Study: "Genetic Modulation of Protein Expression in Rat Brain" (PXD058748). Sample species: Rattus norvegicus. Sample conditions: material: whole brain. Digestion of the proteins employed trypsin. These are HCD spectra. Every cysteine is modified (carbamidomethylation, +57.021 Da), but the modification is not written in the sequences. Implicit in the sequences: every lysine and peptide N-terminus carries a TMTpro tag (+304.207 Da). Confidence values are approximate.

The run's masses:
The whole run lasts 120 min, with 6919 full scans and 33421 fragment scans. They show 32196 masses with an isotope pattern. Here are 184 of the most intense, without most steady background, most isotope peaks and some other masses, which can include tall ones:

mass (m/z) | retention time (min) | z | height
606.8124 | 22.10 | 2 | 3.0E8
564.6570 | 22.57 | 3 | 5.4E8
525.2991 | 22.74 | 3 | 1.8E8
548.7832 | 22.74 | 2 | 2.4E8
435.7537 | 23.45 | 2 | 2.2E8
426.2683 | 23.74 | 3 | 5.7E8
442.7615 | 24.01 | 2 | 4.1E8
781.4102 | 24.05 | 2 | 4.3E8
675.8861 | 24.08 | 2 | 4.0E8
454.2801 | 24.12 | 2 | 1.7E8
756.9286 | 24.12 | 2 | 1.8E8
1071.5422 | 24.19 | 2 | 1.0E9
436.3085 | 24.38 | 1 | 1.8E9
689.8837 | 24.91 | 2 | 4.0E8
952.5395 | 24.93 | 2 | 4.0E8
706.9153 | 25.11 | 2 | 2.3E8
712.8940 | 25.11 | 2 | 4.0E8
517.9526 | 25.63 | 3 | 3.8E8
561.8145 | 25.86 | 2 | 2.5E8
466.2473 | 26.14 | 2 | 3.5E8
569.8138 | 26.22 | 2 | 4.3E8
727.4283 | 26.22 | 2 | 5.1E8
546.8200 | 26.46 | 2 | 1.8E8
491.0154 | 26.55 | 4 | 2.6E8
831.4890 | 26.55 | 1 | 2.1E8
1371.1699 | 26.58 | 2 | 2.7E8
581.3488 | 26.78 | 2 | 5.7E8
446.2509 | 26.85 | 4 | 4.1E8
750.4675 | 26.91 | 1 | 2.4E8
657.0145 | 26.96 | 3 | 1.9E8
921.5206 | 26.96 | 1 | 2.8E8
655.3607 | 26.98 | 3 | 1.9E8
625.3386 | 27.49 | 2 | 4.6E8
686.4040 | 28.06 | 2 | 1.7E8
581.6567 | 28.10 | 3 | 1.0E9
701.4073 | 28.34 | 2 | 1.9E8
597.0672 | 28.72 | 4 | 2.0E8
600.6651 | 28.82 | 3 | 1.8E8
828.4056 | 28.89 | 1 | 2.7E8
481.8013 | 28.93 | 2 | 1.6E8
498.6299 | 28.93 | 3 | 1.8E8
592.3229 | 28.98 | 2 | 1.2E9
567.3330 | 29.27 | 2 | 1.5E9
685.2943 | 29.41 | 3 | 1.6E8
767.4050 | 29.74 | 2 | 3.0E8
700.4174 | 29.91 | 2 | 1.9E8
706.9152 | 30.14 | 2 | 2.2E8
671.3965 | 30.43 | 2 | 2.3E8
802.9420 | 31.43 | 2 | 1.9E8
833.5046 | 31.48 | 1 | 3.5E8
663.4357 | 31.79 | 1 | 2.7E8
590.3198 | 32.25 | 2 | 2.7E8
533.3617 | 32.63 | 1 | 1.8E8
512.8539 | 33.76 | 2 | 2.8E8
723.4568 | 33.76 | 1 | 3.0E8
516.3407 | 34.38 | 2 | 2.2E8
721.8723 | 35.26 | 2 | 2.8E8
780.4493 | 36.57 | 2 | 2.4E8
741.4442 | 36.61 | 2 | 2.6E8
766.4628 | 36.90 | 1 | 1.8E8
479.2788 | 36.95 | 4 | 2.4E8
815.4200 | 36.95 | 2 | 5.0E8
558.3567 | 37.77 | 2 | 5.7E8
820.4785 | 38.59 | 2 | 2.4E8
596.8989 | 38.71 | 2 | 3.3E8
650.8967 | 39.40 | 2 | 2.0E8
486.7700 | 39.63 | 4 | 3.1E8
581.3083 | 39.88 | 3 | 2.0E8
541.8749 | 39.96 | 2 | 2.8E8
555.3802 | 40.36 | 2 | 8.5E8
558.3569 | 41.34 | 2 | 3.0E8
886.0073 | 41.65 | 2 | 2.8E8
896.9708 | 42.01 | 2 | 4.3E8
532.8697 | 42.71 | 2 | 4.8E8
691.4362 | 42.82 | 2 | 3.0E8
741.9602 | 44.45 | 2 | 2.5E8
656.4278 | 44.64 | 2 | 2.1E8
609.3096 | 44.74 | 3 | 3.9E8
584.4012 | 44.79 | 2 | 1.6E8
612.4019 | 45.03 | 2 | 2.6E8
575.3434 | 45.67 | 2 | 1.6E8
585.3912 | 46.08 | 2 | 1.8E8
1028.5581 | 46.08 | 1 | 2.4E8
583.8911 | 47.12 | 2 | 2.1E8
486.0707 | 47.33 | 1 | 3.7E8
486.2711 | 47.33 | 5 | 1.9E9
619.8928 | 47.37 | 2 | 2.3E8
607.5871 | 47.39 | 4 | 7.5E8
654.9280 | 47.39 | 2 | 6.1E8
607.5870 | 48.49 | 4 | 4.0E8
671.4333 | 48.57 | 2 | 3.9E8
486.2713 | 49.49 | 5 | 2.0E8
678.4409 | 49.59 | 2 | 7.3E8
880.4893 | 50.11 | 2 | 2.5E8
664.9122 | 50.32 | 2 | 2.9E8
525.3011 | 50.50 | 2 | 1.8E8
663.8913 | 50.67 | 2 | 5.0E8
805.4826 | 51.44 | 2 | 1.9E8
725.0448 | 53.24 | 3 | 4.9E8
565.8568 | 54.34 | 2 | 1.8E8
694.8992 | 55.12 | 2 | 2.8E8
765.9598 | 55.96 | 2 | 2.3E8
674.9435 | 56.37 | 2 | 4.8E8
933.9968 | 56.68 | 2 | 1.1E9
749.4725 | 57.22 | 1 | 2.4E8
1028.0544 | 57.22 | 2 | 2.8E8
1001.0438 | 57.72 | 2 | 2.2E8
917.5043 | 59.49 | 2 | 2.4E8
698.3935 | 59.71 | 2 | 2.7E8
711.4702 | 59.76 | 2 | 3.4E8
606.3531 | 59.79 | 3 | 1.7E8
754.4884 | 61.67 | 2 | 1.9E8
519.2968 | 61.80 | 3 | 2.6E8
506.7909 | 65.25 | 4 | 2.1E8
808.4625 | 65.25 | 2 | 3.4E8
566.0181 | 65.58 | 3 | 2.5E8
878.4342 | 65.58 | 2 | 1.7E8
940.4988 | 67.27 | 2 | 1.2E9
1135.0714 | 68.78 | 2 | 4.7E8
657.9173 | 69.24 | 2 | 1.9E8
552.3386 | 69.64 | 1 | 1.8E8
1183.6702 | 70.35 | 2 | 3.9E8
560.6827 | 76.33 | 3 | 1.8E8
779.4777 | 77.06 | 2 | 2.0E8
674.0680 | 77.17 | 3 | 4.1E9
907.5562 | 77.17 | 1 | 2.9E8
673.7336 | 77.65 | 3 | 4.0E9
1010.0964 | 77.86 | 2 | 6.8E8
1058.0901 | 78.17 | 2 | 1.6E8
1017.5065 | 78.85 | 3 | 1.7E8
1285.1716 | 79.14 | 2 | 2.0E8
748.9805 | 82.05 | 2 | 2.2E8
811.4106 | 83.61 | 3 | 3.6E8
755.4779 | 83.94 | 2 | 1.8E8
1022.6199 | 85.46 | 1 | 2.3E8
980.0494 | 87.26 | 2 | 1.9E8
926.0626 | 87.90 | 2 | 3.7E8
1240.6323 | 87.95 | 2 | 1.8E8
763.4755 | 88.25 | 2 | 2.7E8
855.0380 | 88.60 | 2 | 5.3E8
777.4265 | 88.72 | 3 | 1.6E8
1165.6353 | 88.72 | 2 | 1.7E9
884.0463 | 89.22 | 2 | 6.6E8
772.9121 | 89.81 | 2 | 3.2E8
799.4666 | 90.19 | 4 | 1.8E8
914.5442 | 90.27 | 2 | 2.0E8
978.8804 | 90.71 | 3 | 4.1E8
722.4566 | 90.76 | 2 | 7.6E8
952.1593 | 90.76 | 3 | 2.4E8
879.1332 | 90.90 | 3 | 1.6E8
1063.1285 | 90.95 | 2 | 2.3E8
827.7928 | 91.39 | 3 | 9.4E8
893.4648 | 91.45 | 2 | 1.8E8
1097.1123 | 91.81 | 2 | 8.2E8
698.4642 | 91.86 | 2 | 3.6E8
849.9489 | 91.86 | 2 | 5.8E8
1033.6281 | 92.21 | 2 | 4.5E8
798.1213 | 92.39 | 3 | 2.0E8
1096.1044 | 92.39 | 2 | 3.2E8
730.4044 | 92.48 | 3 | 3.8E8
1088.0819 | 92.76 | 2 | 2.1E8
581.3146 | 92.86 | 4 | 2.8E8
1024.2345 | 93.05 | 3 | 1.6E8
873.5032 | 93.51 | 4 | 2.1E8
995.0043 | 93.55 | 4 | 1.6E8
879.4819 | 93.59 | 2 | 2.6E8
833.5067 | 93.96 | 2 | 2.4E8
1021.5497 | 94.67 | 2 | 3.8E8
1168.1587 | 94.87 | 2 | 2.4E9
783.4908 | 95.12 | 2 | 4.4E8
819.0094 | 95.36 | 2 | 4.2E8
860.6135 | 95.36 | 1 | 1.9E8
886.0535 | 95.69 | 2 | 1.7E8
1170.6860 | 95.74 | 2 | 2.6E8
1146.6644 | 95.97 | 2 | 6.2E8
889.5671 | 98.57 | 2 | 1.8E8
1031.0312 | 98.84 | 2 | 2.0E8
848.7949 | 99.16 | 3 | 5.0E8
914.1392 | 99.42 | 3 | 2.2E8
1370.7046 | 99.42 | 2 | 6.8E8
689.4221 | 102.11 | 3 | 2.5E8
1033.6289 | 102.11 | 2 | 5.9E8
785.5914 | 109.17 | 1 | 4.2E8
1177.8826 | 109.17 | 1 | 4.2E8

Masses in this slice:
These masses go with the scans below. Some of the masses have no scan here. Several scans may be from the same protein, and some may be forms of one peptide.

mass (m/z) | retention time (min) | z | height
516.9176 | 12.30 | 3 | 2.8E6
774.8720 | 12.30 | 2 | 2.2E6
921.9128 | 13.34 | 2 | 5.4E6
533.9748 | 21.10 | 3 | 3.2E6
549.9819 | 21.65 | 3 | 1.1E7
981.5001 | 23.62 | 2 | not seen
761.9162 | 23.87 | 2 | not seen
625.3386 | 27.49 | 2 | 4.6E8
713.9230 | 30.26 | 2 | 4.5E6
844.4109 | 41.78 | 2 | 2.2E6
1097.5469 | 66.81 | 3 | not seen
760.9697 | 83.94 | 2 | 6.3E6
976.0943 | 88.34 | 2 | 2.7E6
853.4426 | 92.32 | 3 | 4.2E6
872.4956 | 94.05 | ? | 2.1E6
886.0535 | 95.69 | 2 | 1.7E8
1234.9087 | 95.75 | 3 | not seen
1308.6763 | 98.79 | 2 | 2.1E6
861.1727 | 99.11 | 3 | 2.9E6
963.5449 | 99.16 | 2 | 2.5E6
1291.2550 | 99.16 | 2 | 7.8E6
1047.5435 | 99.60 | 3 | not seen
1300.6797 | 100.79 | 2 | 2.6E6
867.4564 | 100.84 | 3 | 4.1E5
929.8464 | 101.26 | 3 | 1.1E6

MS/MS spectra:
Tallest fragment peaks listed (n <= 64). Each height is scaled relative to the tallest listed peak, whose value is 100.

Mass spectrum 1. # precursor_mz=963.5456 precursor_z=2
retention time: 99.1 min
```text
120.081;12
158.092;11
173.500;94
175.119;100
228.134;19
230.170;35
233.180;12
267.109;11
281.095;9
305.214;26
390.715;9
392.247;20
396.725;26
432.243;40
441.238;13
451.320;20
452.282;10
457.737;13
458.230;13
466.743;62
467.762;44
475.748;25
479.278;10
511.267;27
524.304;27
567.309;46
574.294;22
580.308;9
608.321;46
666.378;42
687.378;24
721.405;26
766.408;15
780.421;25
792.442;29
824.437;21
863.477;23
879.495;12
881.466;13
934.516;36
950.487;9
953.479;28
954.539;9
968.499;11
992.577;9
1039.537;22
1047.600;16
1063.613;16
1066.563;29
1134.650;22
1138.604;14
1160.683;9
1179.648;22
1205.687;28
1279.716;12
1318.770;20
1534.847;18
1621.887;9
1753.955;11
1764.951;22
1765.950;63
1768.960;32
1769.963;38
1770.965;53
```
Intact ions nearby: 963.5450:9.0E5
Top hit: SSELAAALLSVYLER [99%]
Labelled peaks:
y1-NH3 158.092
y1 175.119
tag ion 305.214
b1 392.247
b2 479.278
y4 580.308
b3 608.321
b4 721.405
y6 766.408
b5 792.442
b6 863.477
y7 879.495
b7 934.516
parent-H2O++ 954.539
y8 992.577
b8 1047.600
y9 1063.613
y10 1134.650
b9 1160.683
y11 1205.687
y12 1318.770
y14 1534.847

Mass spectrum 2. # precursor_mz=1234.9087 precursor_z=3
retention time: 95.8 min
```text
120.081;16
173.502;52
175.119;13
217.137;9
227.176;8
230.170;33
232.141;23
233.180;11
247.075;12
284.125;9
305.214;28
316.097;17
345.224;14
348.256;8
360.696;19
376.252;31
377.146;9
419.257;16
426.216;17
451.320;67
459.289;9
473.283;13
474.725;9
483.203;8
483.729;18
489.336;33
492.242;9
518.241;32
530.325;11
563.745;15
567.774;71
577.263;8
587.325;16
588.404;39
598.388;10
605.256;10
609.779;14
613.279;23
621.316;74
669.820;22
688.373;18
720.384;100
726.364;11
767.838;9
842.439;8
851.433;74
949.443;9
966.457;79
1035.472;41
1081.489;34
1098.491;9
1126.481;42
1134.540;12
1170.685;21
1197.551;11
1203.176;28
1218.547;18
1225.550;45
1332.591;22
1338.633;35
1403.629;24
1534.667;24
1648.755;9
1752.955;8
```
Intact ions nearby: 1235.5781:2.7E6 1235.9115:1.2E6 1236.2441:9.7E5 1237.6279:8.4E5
Top hit: NSDVMDCVILDDGGFLLMANHDDYTNQIGR [99%]
Labelled peaks:
Imm-F 120.081
y1 175.119
int IL 227.176
y2 232.141
int MD 247.075
tag ion 305.214
y3 345.224
int DGGF 377.146
b1 419.257
y4 473.283
y8-H2O++ 474.725
y5 587.325
y10++ 609.779
b3 621.316
y6 688.373
b4 720.384
y13++ 767.838
b6 966.457
y9 1081.489
a7 1098.491
b7 1126.481
a8 1197.551
y10 1218.547
b8 1225.550
y11 1332.591
b9 1338.633
y12 1403.629
y13 1534.667

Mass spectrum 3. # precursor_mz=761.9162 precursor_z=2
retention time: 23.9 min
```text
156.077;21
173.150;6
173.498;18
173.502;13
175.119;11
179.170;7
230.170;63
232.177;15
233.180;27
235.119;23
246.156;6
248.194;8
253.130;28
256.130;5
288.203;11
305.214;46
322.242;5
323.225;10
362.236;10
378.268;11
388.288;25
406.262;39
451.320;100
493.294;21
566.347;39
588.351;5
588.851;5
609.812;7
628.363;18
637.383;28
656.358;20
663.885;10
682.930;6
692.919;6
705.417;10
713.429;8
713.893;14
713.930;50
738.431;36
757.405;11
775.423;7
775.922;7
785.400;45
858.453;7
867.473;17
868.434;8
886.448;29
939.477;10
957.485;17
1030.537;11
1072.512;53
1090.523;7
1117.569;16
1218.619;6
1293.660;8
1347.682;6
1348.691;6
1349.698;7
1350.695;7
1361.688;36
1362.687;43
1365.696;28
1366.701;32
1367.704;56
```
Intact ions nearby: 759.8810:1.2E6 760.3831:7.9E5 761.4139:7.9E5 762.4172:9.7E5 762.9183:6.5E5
Top hit: TSYETADK [99%]
Labelled peaks:
tag ion 305.214
a1 378.268
b1 406.262
y1 451.320
b2 493.294
y2 566.347
a3 628.363
y3 637.383
b3 656.358
y4 738.431
a4 757.405
b4 785.400
a5 858.453
y5 867.473
b5-H2O 868.434
b5 886.448
b6-H2O 939.477
b6 957.485
y6 1030.537
b7 1072.512
y7 1117.569

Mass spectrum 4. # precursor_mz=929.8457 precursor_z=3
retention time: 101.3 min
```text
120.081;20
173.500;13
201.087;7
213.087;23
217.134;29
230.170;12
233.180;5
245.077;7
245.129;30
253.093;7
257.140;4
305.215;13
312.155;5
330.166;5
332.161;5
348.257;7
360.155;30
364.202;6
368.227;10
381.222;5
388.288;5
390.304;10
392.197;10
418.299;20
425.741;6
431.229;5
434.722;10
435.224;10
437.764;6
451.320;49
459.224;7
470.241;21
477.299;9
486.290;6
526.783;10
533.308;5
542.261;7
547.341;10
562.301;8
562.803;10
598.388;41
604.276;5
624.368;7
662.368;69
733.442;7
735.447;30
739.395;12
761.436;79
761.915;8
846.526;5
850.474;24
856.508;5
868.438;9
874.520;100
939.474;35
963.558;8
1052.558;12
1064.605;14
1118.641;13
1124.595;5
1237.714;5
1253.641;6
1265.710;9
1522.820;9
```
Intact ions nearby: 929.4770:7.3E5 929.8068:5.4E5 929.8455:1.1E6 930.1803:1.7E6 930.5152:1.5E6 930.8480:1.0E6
Top hit: IEDVLPFFPDFVTIDHFK [99%]
Labelled peaks:
Imm-F 120.081
int PD 213.087
int PF-CO 217.134
int ED 245.077
int PF 245.129
int DH 253.093
tag ion 305.215
int TID-H2O 312.155
int TID 330.166
int FPD 360.155
y3++ 368.227
a1 390.304
int PFF 392.197
b1 418.299
y4++ 425.741
y1 451.320
int PDFV 459.224
b2 547.341
y2 598.388
int PFFPD 604.276
b3 662.368
a4 733.442
y3 735.447
b4 761.436
y10++ 761.915
a5 846.526
y4 850.474
b5-H2O 856.508
b5 874.520
y5 963.558
y6 1064.605
b7 1118.641
a8 1237.714
b8 1265.710
y10 1522.820

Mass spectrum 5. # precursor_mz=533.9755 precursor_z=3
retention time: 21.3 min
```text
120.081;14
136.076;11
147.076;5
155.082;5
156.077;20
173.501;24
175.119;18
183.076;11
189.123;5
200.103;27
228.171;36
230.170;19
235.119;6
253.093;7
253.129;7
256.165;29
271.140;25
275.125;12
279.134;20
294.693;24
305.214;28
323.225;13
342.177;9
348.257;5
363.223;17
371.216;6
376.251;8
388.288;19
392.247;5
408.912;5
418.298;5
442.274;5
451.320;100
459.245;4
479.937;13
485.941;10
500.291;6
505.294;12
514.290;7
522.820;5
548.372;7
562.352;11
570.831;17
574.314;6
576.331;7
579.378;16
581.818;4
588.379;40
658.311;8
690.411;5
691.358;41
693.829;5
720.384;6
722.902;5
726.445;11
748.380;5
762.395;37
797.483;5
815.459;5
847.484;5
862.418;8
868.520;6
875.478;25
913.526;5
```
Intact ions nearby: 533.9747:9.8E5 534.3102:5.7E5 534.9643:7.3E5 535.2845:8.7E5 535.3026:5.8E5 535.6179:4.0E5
Top hit: AEADALHHK [99%]
Labelled peaks:
y2++ 294.693
tag ion 305.214
a1 348.257
y3++ 363.223
b1 376.251
y1 451.320
int ALHH 459.245
b2 505.294
b3 576.331
y2 588.379
b4 691.358
b5 762.395
a6 847.484
b6 875.478

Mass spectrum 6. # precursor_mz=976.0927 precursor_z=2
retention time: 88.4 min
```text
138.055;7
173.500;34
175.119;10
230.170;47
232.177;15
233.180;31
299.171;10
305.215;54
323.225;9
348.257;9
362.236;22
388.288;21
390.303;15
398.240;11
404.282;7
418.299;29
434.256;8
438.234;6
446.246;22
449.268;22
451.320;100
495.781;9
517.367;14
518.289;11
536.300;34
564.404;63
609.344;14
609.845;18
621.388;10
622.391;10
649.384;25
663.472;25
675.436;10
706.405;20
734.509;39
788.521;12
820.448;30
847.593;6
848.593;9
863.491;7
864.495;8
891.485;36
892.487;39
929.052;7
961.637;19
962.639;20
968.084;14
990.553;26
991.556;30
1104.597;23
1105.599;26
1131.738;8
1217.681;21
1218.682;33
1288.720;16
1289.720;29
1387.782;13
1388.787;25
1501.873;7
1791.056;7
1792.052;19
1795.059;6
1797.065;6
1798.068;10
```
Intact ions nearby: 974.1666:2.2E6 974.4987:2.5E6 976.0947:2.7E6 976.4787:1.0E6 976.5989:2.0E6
Top hit: GSSLGNAVNLAVLK [99%]
Labelled peaks:
int NLA 299.171
tag ion 305.215
b1 362.236
int AVNL 398.240
b2 449.268
y1 451.320
b3-H2O 518.289
b3 536.300
y2 564.404
a4 621.388
b4 649.384
y3 663.472
b5 706.405
y4 734.509
b6 820.448
y5 847.593
a7 863.491
b7 891.485
b7 iso1 892.487
y6 961.637
y6 iso1 962.639
b8 990.553
b8 iso1 991.556
b9 1104.597
b9 iso1 1105.599
y8 1131.738
b10 1217.681
b11 1288.720
b12 1387.782

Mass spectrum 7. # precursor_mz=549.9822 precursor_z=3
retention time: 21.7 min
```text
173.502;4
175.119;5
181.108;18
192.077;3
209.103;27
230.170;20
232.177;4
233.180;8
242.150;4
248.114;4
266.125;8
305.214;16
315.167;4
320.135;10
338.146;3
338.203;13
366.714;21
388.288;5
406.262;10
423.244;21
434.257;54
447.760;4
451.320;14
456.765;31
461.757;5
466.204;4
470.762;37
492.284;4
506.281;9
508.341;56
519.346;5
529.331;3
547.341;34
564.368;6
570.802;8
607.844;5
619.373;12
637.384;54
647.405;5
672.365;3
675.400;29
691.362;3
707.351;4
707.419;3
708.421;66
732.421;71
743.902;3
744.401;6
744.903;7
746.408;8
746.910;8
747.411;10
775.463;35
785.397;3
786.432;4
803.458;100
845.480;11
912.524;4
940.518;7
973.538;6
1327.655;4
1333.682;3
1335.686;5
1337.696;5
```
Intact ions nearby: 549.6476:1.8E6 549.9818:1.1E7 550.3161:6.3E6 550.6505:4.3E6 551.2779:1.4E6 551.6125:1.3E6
Top hit: ELQGAHAEGK [99%]
Labelled peaks:
int AH-CO 181.108
int AH 209.103
int LQ 242.150
int GAH 266.125
tag ion 305.214
int HAE-H2O 320.135
int HAE 338.146
a1 406.262
y5++ 423.244
b1 434.257
y1 451.320
b6-H2O++ 461.757
b6++ 470.762
b7++ 506.281
y2 508.341
a2 519.346
b2-H2O 529.331
b2 547.341
b8++ 570.802
y9++ 607.844
y3-H2O 619.373
y3 637.384
a3 647.405
b3 675.400
y4 708.421
b4 732.421
a5 775.463
b5-NH3 786.432
b5 803.458
y5 845.480
a6 912.524
b6 940.518
y7 973.538

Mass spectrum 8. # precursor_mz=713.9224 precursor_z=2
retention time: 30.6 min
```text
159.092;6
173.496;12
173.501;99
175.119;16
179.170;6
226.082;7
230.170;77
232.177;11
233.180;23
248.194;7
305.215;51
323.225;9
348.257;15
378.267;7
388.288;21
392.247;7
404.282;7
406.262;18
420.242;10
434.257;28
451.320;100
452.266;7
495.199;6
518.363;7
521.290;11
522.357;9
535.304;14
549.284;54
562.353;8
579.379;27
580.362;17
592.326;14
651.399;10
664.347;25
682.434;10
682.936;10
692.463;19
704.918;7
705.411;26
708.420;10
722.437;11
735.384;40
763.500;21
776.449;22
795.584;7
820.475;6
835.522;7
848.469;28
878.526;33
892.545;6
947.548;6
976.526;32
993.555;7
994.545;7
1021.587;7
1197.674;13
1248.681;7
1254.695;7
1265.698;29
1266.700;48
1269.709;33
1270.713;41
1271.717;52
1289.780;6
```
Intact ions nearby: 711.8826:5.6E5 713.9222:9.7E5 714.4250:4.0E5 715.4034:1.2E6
Top hit: TEEALQK [99%]
Labelled peaks:
tag ion 305.215
a1 378.267
b1 406.262
y1 451.320
b2 535.304
y2-NH3 562.353
y2 579.379
b3 664.347
y3 692.463
parent-H2O++ 704.918
parent-NH3++ 705.411
b4 735.384
y4 763.500
a5 820.475
b5 848.469
y5 892.545
b6 976.526
y6 1021.587

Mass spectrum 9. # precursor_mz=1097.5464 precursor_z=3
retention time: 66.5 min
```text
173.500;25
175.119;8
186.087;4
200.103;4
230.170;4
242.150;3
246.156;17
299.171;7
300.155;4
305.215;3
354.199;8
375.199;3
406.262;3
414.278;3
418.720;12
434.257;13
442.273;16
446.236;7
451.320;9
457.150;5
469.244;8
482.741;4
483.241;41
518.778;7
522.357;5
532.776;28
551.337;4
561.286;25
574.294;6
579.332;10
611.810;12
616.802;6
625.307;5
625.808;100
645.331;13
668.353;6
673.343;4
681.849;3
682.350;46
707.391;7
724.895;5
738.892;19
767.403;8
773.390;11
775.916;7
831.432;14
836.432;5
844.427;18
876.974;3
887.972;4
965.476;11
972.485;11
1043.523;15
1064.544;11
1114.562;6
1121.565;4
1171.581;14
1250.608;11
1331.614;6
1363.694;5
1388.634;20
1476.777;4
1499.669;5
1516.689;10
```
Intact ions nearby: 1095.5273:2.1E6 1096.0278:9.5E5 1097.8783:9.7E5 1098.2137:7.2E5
Top hit: HHQEEVGELLGQIQGCGAAQAQAQAEAR [99%]
Labelled peaks:
y1 175.119
int GQ 186.087
int AQ 200.103
int QI 242.150
y2 246.156
int LGQ 299.171
int GEL 300.155
tag ion 305.215
b3++ 354.199
y3 375.199
a1 414.278
b4++ 418.720
b1 442.273
y4 446.236
b5++ 483.241
b6++ 532.776
a2 551.337
b7++ 561.286
y5 574.294
b2 579.332
b8-H2O++ 616.802
b8++ 625.808
y6 645.331
b9-H2O++ 673.343
b9++ 682.350
b3 707.391
b10++ 738.892
b11++ 767.403
y7 773.390
b12++ 831.432
b4 836.432
y8 844.427
b13++ 887.972
b5 965.476
y9 972.485
y10 1043.523
b6 1064.544
y11 1114.562
b7 1121.565
y12 1171.581
b8 1250.608
y13 1331.614
b9 1363.694
y14 1388.634
b10 1476.777
y15-NH3 1499.669
y15 1516.689

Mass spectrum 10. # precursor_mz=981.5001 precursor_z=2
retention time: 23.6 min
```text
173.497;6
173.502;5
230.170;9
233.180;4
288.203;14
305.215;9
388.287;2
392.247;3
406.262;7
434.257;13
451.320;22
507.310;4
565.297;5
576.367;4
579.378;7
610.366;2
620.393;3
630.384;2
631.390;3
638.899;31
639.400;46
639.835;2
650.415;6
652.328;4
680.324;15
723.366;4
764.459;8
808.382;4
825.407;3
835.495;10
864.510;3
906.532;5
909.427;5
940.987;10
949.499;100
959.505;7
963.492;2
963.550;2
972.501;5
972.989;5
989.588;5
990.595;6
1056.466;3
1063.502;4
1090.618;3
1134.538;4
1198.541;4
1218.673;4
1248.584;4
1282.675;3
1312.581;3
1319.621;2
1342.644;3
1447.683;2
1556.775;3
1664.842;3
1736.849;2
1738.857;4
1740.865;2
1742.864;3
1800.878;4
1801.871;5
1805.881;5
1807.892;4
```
Top hit: EMDQTM(+15.99)AANAQK [99%]
Labelled peaks:
tag ion 305.215
a1 406.262
b1 434.257
y1 451.320
b2 565.297
y2 579.378
y3 650.415
a3 652.328
b3 680.324
y4 764.459
b4 808.382
y5 835.495
y6 906.532
b5 909.427
parent-CH4SO++ 949.499
parent-H2O++ 972.501
parent-NH3++ 972.989
b6 1056.466
b7-CH4SO 1063.502
y8-CH4SO 1090.618
b8-CH4SO 1134.538
b8 1198.541
y9-CH4SO 1218.673
b9-CH4SO 1248.584
y9 1282.675
b9 1312.581
b10-CH4SO 1319.621
b11-CH4SO 1447.683

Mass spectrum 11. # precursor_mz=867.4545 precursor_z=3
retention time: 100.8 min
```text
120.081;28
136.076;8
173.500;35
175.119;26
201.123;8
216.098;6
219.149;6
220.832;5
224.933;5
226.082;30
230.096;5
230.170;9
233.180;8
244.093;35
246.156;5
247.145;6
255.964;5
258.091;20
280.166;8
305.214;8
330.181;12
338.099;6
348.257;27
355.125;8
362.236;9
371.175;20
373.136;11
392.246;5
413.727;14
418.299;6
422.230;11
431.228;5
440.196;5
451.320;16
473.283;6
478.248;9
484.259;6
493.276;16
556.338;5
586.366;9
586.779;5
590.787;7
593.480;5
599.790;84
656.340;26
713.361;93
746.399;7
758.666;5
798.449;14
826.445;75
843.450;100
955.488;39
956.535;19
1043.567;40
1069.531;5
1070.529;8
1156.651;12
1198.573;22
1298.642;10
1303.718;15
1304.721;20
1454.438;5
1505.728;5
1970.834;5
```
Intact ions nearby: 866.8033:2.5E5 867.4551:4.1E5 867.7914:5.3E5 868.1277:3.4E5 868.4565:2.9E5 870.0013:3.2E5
Top hit: GMYGIENEVFLSLPCILNAR [99%]
Labelled peaks:
Imm-F 120.081
Imm-Y 136.076
y1 175.119
int LS 201.123
int EN-CO 216.098
int VF-CO 219.149
int EN-H2O 226.082
int PC-CO 230.096
int EN 244.093
y2 246.156
int VF 247.145
int PC 258.091
tag ion 305.214
int ENE-H2O 355.125
b1 362.236
int LPC 371.175
int ENE 373.136
y7++ 422.230
y4 473.283
int LPCI 484.259
b2 493.276
y5 586.366
b3 656.340
b4 713.361
y6 746.399
a5 798.449
b5 826.445
y7 843.450
b6 955.488
y8 956.535
y9 1043.567
b7 1069.531
y10 1156.651
b8 1198.573
y11 1303.718
y11 iso1 1304.721

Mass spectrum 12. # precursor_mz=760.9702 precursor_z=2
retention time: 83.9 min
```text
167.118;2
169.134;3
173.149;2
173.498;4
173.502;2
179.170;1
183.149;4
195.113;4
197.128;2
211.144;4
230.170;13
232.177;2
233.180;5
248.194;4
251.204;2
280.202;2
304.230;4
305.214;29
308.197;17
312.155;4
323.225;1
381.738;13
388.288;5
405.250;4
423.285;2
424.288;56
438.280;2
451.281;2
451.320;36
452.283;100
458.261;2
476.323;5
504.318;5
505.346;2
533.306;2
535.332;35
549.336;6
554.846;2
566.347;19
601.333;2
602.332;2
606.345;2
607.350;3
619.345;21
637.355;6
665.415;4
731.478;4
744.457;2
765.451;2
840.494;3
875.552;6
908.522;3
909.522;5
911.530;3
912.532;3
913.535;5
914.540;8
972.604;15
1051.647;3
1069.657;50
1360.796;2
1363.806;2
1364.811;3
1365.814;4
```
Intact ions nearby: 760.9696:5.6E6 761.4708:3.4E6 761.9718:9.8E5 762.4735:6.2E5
Top hit: FPPLPVDK [99%]
Labelled peaks:
int PP-CO 167.118
int PV-CO 169.134
int PL-CO 183.149
int PP 195.113
int PV 197.128
int PL 211.144
tag ion 305.214
int PPL 308.197
int PVD 312.155
y4++ 381.738
int PPLP 405.250
a1 424.288
y5++ 438.280
y1 451.320
b1 452.283
int PPLPV 504.318
y7++ 535.332
b2 549.336
y2 566.347
int PPLPVD 619.345
y3 665.415
y4-H2O 744.457
y5 875.552
y6 972.604
y7-H2O 1051.647
y7 1069.657

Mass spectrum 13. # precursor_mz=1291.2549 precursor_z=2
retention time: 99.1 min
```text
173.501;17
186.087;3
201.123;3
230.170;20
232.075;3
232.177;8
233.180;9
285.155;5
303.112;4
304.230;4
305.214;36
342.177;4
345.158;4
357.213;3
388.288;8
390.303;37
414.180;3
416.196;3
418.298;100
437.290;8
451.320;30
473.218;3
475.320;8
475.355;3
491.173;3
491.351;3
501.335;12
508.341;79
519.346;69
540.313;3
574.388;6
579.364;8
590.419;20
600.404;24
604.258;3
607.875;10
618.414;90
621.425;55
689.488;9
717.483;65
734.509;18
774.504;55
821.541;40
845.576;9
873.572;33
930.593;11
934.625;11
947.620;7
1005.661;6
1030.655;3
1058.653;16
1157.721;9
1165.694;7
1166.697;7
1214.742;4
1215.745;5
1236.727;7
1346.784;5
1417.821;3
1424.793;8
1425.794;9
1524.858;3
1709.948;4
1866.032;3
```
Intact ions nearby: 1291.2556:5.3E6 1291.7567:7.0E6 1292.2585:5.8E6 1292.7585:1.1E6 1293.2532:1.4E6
Top hit: ITVVGVGQVGMACAISILGK [99%]
Labelled peaks:
int GQ 186.087
int TV 201.123
int AC 232.075
int VGQ 285.155
int ACA 303.112
tag ion 305.214
int GVGQ 342.177
int CAI 345.158
int TVVG 357.213
a1 390.303
int QVGM 416.196
b1 418.298
y1 451.320
a2 491.351
b2-H2O 501.335
y2 508.341
b2 519.346
a3 590.419
b3-H2O 600.404
b3 618.414
y3 621.425
a4 689.488
b4 717.483
y4 734.509
b5 774.504
y5 821.541
a6 845.576
b6 873.572
b7 930.593
y6 934.625
y7 1005.661
a8 1030.655
b8 1058.653
b9 1157.721
y8 1165.694
y8 iso1 1166.697
b10 1214.742
b10 iso1 1215.745
y9 1236.727
y11 1424.793
y11 iso1 1425.794

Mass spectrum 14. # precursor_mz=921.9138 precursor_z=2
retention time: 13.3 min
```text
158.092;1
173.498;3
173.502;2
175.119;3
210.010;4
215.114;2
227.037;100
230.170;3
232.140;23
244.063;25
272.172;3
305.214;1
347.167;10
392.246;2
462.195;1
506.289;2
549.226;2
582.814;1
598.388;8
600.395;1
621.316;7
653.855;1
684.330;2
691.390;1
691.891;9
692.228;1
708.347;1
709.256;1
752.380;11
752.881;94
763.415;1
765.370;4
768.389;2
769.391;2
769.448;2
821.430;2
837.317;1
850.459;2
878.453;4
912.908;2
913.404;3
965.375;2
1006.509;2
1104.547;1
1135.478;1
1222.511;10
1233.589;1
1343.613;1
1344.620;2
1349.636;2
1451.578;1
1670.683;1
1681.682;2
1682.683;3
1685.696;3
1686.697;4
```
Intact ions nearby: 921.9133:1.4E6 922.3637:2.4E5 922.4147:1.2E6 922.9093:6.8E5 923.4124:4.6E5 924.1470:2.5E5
Top hit: SNDSGIQQCSDDGR [99%]
Labelled peaks:
y1-NH3 158.092
y1 175.119
y2-NH3 215.114
y2 232.140
tag ion 305.214
y3 347.167
b1 392.246
y4 462.195
b2 506.289
y5 549.226
b3 621.316
y6-NH3 692.228
b4 708.347
y6 709.256
b5 765.370
y7 837.317
a6 850.459
b6 878.453
parent-H2O++ 912.908
parent-NH3++ 913.404
y8 965.375
b7 1006.509
y10 1135.478
y11 1222.511
y13 1451.578

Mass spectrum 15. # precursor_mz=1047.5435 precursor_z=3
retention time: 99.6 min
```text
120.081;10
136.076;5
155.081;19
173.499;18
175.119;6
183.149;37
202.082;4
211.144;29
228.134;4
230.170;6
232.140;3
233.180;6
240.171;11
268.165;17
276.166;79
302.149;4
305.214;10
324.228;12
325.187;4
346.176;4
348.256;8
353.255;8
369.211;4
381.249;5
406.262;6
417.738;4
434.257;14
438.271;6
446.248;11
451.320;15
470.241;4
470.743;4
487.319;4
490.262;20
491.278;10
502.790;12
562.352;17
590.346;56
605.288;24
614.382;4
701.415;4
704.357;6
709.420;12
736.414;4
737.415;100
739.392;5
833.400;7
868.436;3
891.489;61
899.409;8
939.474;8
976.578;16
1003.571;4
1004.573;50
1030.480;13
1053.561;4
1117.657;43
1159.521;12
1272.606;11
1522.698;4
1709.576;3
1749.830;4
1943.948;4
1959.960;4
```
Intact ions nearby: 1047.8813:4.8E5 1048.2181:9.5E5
Top hit: EGVFPGLIPILNSYLENM(+15.99)EVDVDTR [99%]
Labelled peaks:
Imm-F 120.081
Imm-Y 136.076
int PG 155.081
y1 175.119
int IP-CO 183.149
int NS 202.082
int IP 211.144
int LN 228.134
int PGL 268.165
y2 276.166
int FPG 302.149
tag ion 305.214
int LIP 324.228
int PGLI 381.249
a1 406.262
b1 434.257
int PILN 438.271
y4 490.262
b2 491.278
a3 562.352
b3 590.346
y5 605.288
y6 704.357
a4 709.420
b4 737.415
y7 833.400
b6 891.489
a7 976.578
b7 1004.573
y9-CH4SO 1030.480
b8 1117.657
y10-CH4SO 1159.521
y11-CH4SO 1272.606
y13-CH4SO 1522.698
y15-CH4SO 1749.830
y17-CH4SO 1959.960

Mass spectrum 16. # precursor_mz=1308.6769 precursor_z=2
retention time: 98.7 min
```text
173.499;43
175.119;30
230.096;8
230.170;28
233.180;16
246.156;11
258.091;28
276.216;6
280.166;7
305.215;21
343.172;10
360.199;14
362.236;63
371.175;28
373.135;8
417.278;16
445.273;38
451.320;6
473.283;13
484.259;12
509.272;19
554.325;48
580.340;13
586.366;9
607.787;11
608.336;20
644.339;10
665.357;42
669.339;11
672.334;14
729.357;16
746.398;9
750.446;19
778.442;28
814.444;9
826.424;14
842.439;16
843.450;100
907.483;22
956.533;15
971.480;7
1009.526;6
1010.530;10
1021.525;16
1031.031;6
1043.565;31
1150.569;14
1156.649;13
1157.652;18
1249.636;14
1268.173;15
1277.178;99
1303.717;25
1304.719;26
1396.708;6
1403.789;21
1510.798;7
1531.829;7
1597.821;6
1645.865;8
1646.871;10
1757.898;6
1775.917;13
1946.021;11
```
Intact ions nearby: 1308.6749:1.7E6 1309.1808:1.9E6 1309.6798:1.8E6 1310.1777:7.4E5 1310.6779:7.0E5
Relative to scan 11, the neutral mass is about 16.00 Da heavier. Shared peaks include that scan's y4, y5, y6, y7, y8, y9, y10 and y11. Shifted by that mass: scan 11's b2 to 509.272, b3 to 672.334, b4 to 729.357, b5 to 842.439, b6 to 971.480.
Top hit: GM(+15.99)YGIENEVFLSLPCILNAR [99%]
Labelled peaks:
y1 175.119
y2 246.156
tag ion 305.215
y3-NH3 343.172
y3 360.199
b1 362.236
int LPC 371.175
int ENE 373.135
b2-CH4SO 445.273
y4 473.283
int LPCI 484.259
b2 509.272
y5 586.366
b3-CH4SO 608.336
a3 644.339
b4-CH4SO 665.357
int PCILNA 669.339
b3 672.334
b4 729.357
y6 746.398
b5-CH4SO 778.442
a5 814.444
y7-NH3 826.424
b5 842.439
y7 843.450
b6-CH4SO 907.483
y8 956.533
b6 971.480
b7-CH4SO 1021.525
y9 1043.565
b8-CH4SO 1150.569
y10 1156.649
y10 iso1 1157.652
b9-CH4SO 1249.636
y11 1303.717
y11 iso1 1304.719
b10-CH4SO 1396.708
y13 1531.829
y14 1645.865
y14 iso1 1646.871
y15-NH3 1757.898

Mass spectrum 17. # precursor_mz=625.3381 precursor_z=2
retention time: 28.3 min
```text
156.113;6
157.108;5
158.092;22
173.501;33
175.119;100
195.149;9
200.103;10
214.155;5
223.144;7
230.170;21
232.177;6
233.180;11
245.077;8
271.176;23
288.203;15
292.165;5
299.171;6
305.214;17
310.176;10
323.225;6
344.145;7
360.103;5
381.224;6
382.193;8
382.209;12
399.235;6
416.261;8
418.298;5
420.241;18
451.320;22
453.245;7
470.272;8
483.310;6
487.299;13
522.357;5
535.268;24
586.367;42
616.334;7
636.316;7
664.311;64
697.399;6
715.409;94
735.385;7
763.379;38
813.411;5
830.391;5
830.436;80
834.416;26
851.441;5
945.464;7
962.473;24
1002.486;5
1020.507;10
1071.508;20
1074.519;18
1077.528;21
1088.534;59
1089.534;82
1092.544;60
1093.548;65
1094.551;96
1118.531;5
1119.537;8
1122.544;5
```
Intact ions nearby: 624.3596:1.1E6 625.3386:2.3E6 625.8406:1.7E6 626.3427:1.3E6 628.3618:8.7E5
Top hit: DDEVAQLR [99%]
Labelled peaks:
y1-H2O 157.108
y1-NH3 158.092
y1 175.119
int AQ 200.103
int DE 245.077
y2-NH3 271.176
y2 288.203
int VAQ 299.171
tag ion 305.214
int DEV 344.145
y3-NH3 399.235
y3 416.261
b1 420.241
y4-NH3 470.272
y4 487.299
b2 535.268
y5 586.367
parent-H2O++ 616.334
a3 636.316
b3 664.311
y6-H2O 697.399
y6 715.409
a4 735.385
b4 763.379
y7-NH3 813.411
y7 830.436
b5 834.416
b6 962.473

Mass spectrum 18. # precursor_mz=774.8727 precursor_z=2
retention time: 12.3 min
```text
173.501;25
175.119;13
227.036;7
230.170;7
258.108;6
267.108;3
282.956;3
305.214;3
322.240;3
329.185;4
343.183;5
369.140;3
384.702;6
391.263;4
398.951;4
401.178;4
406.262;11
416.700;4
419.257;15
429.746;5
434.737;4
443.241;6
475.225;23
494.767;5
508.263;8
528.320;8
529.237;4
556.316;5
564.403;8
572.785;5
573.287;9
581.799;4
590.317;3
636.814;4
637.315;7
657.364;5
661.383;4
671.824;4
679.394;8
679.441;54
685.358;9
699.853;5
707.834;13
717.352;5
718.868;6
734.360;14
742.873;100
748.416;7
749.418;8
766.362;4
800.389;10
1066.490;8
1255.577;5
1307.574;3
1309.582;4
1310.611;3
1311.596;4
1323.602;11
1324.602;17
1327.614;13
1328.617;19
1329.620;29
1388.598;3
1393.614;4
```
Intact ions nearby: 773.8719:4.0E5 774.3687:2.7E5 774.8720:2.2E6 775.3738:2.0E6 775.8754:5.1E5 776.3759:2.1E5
Top hit: NHEM(+15.99)LEGNER [99%]
Labelled peaks:
y1 175.119
tag ion 305.214
a1 391.263
y3-NH3 401.178
b1 419.257
y4 475.225
a2 528.320
b2 556.316
a3 657.364
b3 685.358
y6 717.352
parent-CH4SO++ 742.873
parent-NH3++ 766.362
y7-CH4SO 800.389
y9-CH4SO 1066.490

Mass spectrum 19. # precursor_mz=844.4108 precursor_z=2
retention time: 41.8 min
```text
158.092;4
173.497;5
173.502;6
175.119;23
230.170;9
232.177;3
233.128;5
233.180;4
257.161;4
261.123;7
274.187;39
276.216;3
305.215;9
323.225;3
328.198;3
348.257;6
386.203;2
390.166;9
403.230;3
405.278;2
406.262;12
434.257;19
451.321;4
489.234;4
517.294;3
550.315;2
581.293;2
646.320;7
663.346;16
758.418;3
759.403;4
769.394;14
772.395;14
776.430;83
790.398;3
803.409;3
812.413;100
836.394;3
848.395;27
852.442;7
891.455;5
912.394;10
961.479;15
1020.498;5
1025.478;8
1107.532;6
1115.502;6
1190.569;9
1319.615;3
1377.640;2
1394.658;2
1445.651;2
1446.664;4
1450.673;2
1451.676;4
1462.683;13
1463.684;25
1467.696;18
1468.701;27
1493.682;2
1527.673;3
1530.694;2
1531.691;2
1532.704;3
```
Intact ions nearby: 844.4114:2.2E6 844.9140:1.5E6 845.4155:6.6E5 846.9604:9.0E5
Top hit: EM(+15.99)SEDLPYEVR [99%]
Labelled peaks:
y1-NH3 158.092
y1 175.119
y2-NH3 257.161
y2 274.187
tag ion 305.215
y3-NH3 386.203
int PYE 390.166
y3 403.230
a1 406.262
b1 434.257
int DLPY 489.234
b2-CH4SO 517.294
b2 581.293
y5-NH3 646.320
y5 663.346
y6-H2O 758.418
y6-NH3 759.403
y6 776.430
parent-CH4SO++ 812.413
b5-CH4SO 848.395
y7 891.455
b5 912.394
b6-CH4SO 961.479
y8 1020.498
b6 1025.478
y9 1107.532
y10-CH4SO 1190.569

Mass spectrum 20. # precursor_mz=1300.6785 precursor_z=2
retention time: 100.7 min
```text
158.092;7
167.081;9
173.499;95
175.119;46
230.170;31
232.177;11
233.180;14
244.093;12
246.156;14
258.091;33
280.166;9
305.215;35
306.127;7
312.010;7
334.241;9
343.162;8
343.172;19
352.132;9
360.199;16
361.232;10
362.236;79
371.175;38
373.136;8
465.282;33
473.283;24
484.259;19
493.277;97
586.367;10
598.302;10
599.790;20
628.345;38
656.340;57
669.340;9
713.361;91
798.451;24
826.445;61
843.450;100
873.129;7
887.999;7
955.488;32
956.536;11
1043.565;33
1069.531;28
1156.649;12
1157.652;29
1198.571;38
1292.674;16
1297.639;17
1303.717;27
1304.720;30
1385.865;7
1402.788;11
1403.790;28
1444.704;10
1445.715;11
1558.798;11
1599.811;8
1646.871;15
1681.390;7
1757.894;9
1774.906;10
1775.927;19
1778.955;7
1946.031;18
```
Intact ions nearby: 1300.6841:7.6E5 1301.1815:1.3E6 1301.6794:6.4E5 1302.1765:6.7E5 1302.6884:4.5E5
Same neutral mass as scan 11, in a different charge state and at about the same time. The peaks in common include that scan's y2, y4, y5, y7, y8, y9, y10 and y11.
Top hit: GMYGIENEVFLSLPCILNAR [99%]
Labelled peaks:
y1-NH3 158.092
y1 175.119
int EN 244.093
y2 246.156
int PC 258.091
tag ion 305.215
a1 334.241
int NEV 343.162
y3-NH3 343.172
int MYG 352.132
y3 360.199
b1 362.236
int LPC 371.175
int ENE 373.136
a2 465.282
y4 473.283
int LPCI 484.259
b2 493.277
y5 586.367
int PCILN 598.302
a3 628.345
b3 656.340
int PCILNA 669.340
b4 713.361
a5 798.451
b5 826.445
y7 843.450
b6 955.488
y8 956.536
y9 1043.565
b7 1069.531
y10 1156.649
b8 1198.571
b9 1297.639
y11 1303.717
y11 iso1 1304.720
y12 1402.788
b10 1444.704
b10 iso1 1445.715
y15 1774.906

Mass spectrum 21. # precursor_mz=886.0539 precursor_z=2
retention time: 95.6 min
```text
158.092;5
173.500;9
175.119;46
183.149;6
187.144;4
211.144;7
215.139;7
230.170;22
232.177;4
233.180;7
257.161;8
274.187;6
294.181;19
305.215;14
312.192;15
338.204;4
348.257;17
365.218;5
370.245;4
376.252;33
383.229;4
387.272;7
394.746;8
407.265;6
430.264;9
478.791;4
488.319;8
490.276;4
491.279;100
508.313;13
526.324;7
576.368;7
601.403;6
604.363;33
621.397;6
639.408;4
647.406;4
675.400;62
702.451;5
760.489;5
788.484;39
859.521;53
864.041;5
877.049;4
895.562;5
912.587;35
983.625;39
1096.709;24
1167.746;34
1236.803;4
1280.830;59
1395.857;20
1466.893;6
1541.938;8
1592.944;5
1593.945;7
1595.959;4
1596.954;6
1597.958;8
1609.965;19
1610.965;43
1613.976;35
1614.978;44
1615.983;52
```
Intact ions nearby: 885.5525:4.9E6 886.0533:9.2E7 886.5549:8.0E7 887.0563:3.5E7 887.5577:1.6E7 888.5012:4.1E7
Top hit: ADIAIAPLTITLVR [99%]
Labelled peaks:
y1-NH3 158.092
y1 175.119
int PL-CO 183.149
int LT-CO 187.144
int PL 211.144
int LT 215.139
y2-NH3 257.161
y2 274.187
int PLT-H2O 294.181
tag ion 305.215
int PLT 312.192
a1 348.257
y3-NH3 370.245
b1 376.252
int APLT 383.229
y3 387.272
y4 488.319
b2 491.279
int PLTIT 526.324
a3 576.368
y5 601.403
b3 604.363
int PLTITL 639.408
a4 647.406
b4 675.400
y6 702.451
a5 760.489
b5 788.484
b6 859.521
parent-H2O++ 877.049
y8-NH3 895.562
y8 912.587
y9 983.625
y10 1096.709
y11 1167.746
y12 1280.830
y13 1395.857

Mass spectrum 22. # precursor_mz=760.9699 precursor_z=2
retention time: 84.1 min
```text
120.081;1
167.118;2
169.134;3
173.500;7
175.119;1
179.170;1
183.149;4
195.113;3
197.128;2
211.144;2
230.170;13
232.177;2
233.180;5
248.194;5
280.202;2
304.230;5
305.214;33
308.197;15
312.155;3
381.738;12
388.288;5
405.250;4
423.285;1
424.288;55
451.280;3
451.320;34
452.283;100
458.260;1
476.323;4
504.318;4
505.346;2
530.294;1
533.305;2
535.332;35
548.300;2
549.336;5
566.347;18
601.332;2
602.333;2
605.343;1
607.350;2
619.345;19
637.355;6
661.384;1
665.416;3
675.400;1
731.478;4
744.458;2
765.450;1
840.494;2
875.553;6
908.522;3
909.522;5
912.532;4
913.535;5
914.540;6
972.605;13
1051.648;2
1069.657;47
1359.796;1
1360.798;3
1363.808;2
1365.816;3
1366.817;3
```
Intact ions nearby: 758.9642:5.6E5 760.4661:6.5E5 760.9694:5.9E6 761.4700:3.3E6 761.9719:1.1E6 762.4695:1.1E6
The same precursor as scan 12 and at about the same time. The peaks in common include that scan's y1, y2, y3, y4++, y5, y6, y7 and y7++.
Top hit: FPPLPVDK [99%]
Labelled peaks:
Imm-F 120.081
int PP-CO 167.118
int PV-CO 169.134
int PL-CO 183.149
int PP 195.113
int PV 197.128
int PL 211.144
tag ion 305.214
int PPL 308.197
int PVD 312.155
y4++ 381.738
int PPLP 405.250
a1 424.288
y1 451.320
b1 452.283
int PPLPV 504.318
y7++ 535.332
b2 549.336
y2 566.347
int PPLPVD 619.345
y3 665.416
y4-H2O 744.458
y5 875.553
y6 972.605
y7-H2O 1051.648
y7 1069.657

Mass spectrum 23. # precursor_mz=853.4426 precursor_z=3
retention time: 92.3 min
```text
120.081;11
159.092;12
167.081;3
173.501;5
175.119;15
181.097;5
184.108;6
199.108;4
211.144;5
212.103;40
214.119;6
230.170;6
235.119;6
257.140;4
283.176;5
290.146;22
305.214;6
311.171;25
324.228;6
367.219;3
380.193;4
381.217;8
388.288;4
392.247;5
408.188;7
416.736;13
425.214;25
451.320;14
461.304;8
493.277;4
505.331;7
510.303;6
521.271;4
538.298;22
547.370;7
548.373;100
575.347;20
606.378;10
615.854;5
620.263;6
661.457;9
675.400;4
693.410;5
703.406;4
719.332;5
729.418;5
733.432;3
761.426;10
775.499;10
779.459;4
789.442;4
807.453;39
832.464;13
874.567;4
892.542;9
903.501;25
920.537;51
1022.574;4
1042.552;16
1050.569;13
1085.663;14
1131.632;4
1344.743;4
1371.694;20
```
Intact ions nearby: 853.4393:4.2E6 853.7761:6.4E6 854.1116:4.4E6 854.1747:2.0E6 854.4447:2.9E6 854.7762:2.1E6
Top hit: GVNWAAFHPTMPLIVSGADDR [99%]
Labelled peaks:
Imm-F 120.081
Imm-W 159.092
y1 175.119
y2 290.146
tag ion 305.214
int PLI 324.228
b2 461.304
b3 575.347
y6 620.263
y7 719.332
a4 733.432
b4 761.426
b5 832.464
b6 903.501
a7 1022.574
y10 1042.552
b7 1050.569
y13 1371.694

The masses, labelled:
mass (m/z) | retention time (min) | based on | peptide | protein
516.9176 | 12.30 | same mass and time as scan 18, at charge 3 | NHEM(+15.99)LEGNER | Gria2
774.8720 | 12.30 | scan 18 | NHEM(+15.99)LEGNER | Gria2
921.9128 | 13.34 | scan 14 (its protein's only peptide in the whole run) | SNDSGIQQCSDDGR | Acap2 (rests on one peptide)
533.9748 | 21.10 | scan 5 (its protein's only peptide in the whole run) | AEADALHHK | Retreg2 (rests on one peptide)
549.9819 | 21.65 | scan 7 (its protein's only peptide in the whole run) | ELQGAHAEGK | Pag1 (rests on one peptide)
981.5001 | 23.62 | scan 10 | EMDQTM(+15.99)AANAQK | Cmpk1
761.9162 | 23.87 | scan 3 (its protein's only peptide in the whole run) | TSYETADK | Capn7 (rests on one peptide)
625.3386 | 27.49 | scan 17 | DDEVAQLR | Ldhb
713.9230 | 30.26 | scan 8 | TEEALQK | Carmil1
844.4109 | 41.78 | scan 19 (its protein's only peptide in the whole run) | EM(+15.99)SEDLPYEVR | Aspa (rests on one peptide)
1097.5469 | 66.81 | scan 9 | HHQEEVGELLGQIQGCGAAQAQAQAEAR | Nefh
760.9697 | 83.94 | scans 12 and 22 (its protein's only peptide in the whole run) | FPPLPVDK | protein-tyrosine-phosphatase (A6HQ92) (rests on one peptide)
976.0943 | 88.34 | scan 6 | GSSLGNAVNLAVLK | Gria2 (or a close relative)
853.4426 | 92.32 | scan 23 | GVNWAAFHPTMPLIVSGADDR | Copa
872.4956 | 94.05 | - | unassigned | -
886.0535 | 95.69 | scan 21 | ADIAIAPLTITLVR | Gria2
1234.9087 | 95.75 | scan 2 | NSDVMDCVILDDGGFLLMANHDDYTNQIGR | Cacna2d1
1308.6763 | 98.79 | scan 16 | GM(+15.99)YGIENEVFLSLPCILNAR | Ldhb
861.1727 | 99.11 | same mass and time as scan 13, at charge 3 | ITVVGVGQVGMACAISILGK | Ldhb
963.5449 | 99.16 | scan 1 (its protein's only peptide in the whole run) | SSELAAALLSVYLER | Esyt1 (rests on one peptide)
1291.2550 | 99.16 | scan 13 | ITVVGVGQVGMACAISILGK | Ldhb
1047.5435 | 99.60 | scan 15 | EGVFPGLIPILNSYLENM(+15.99)EVDVDTR | Gclc
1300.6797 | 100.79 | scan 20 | GMYGIENEVFLSLPCILNAR | Ldhb
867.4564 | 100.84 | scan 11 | GMYGIENEVFLSLPCILNAR | Ldhb
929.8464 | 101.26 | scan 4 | IEDVLPFFPDFVTIDHFK | Vps18

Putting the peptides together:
- Scans 6, 18 and 21: 3 peptides of Glutamate receptor 2 (Gria2, P19491). These scans cover residues 432-441, 493-506 and 760-773 of its 883 residues. 1 of the peptides could also come from a close relative.
- Scans 11, 13, 16, 17 and 20: 3 peptides of L-lactate dehydrogenase B chain (Ldhb, P42123). These scans cover residues 24-43, 280-299 and 311-318 of its 334 residues.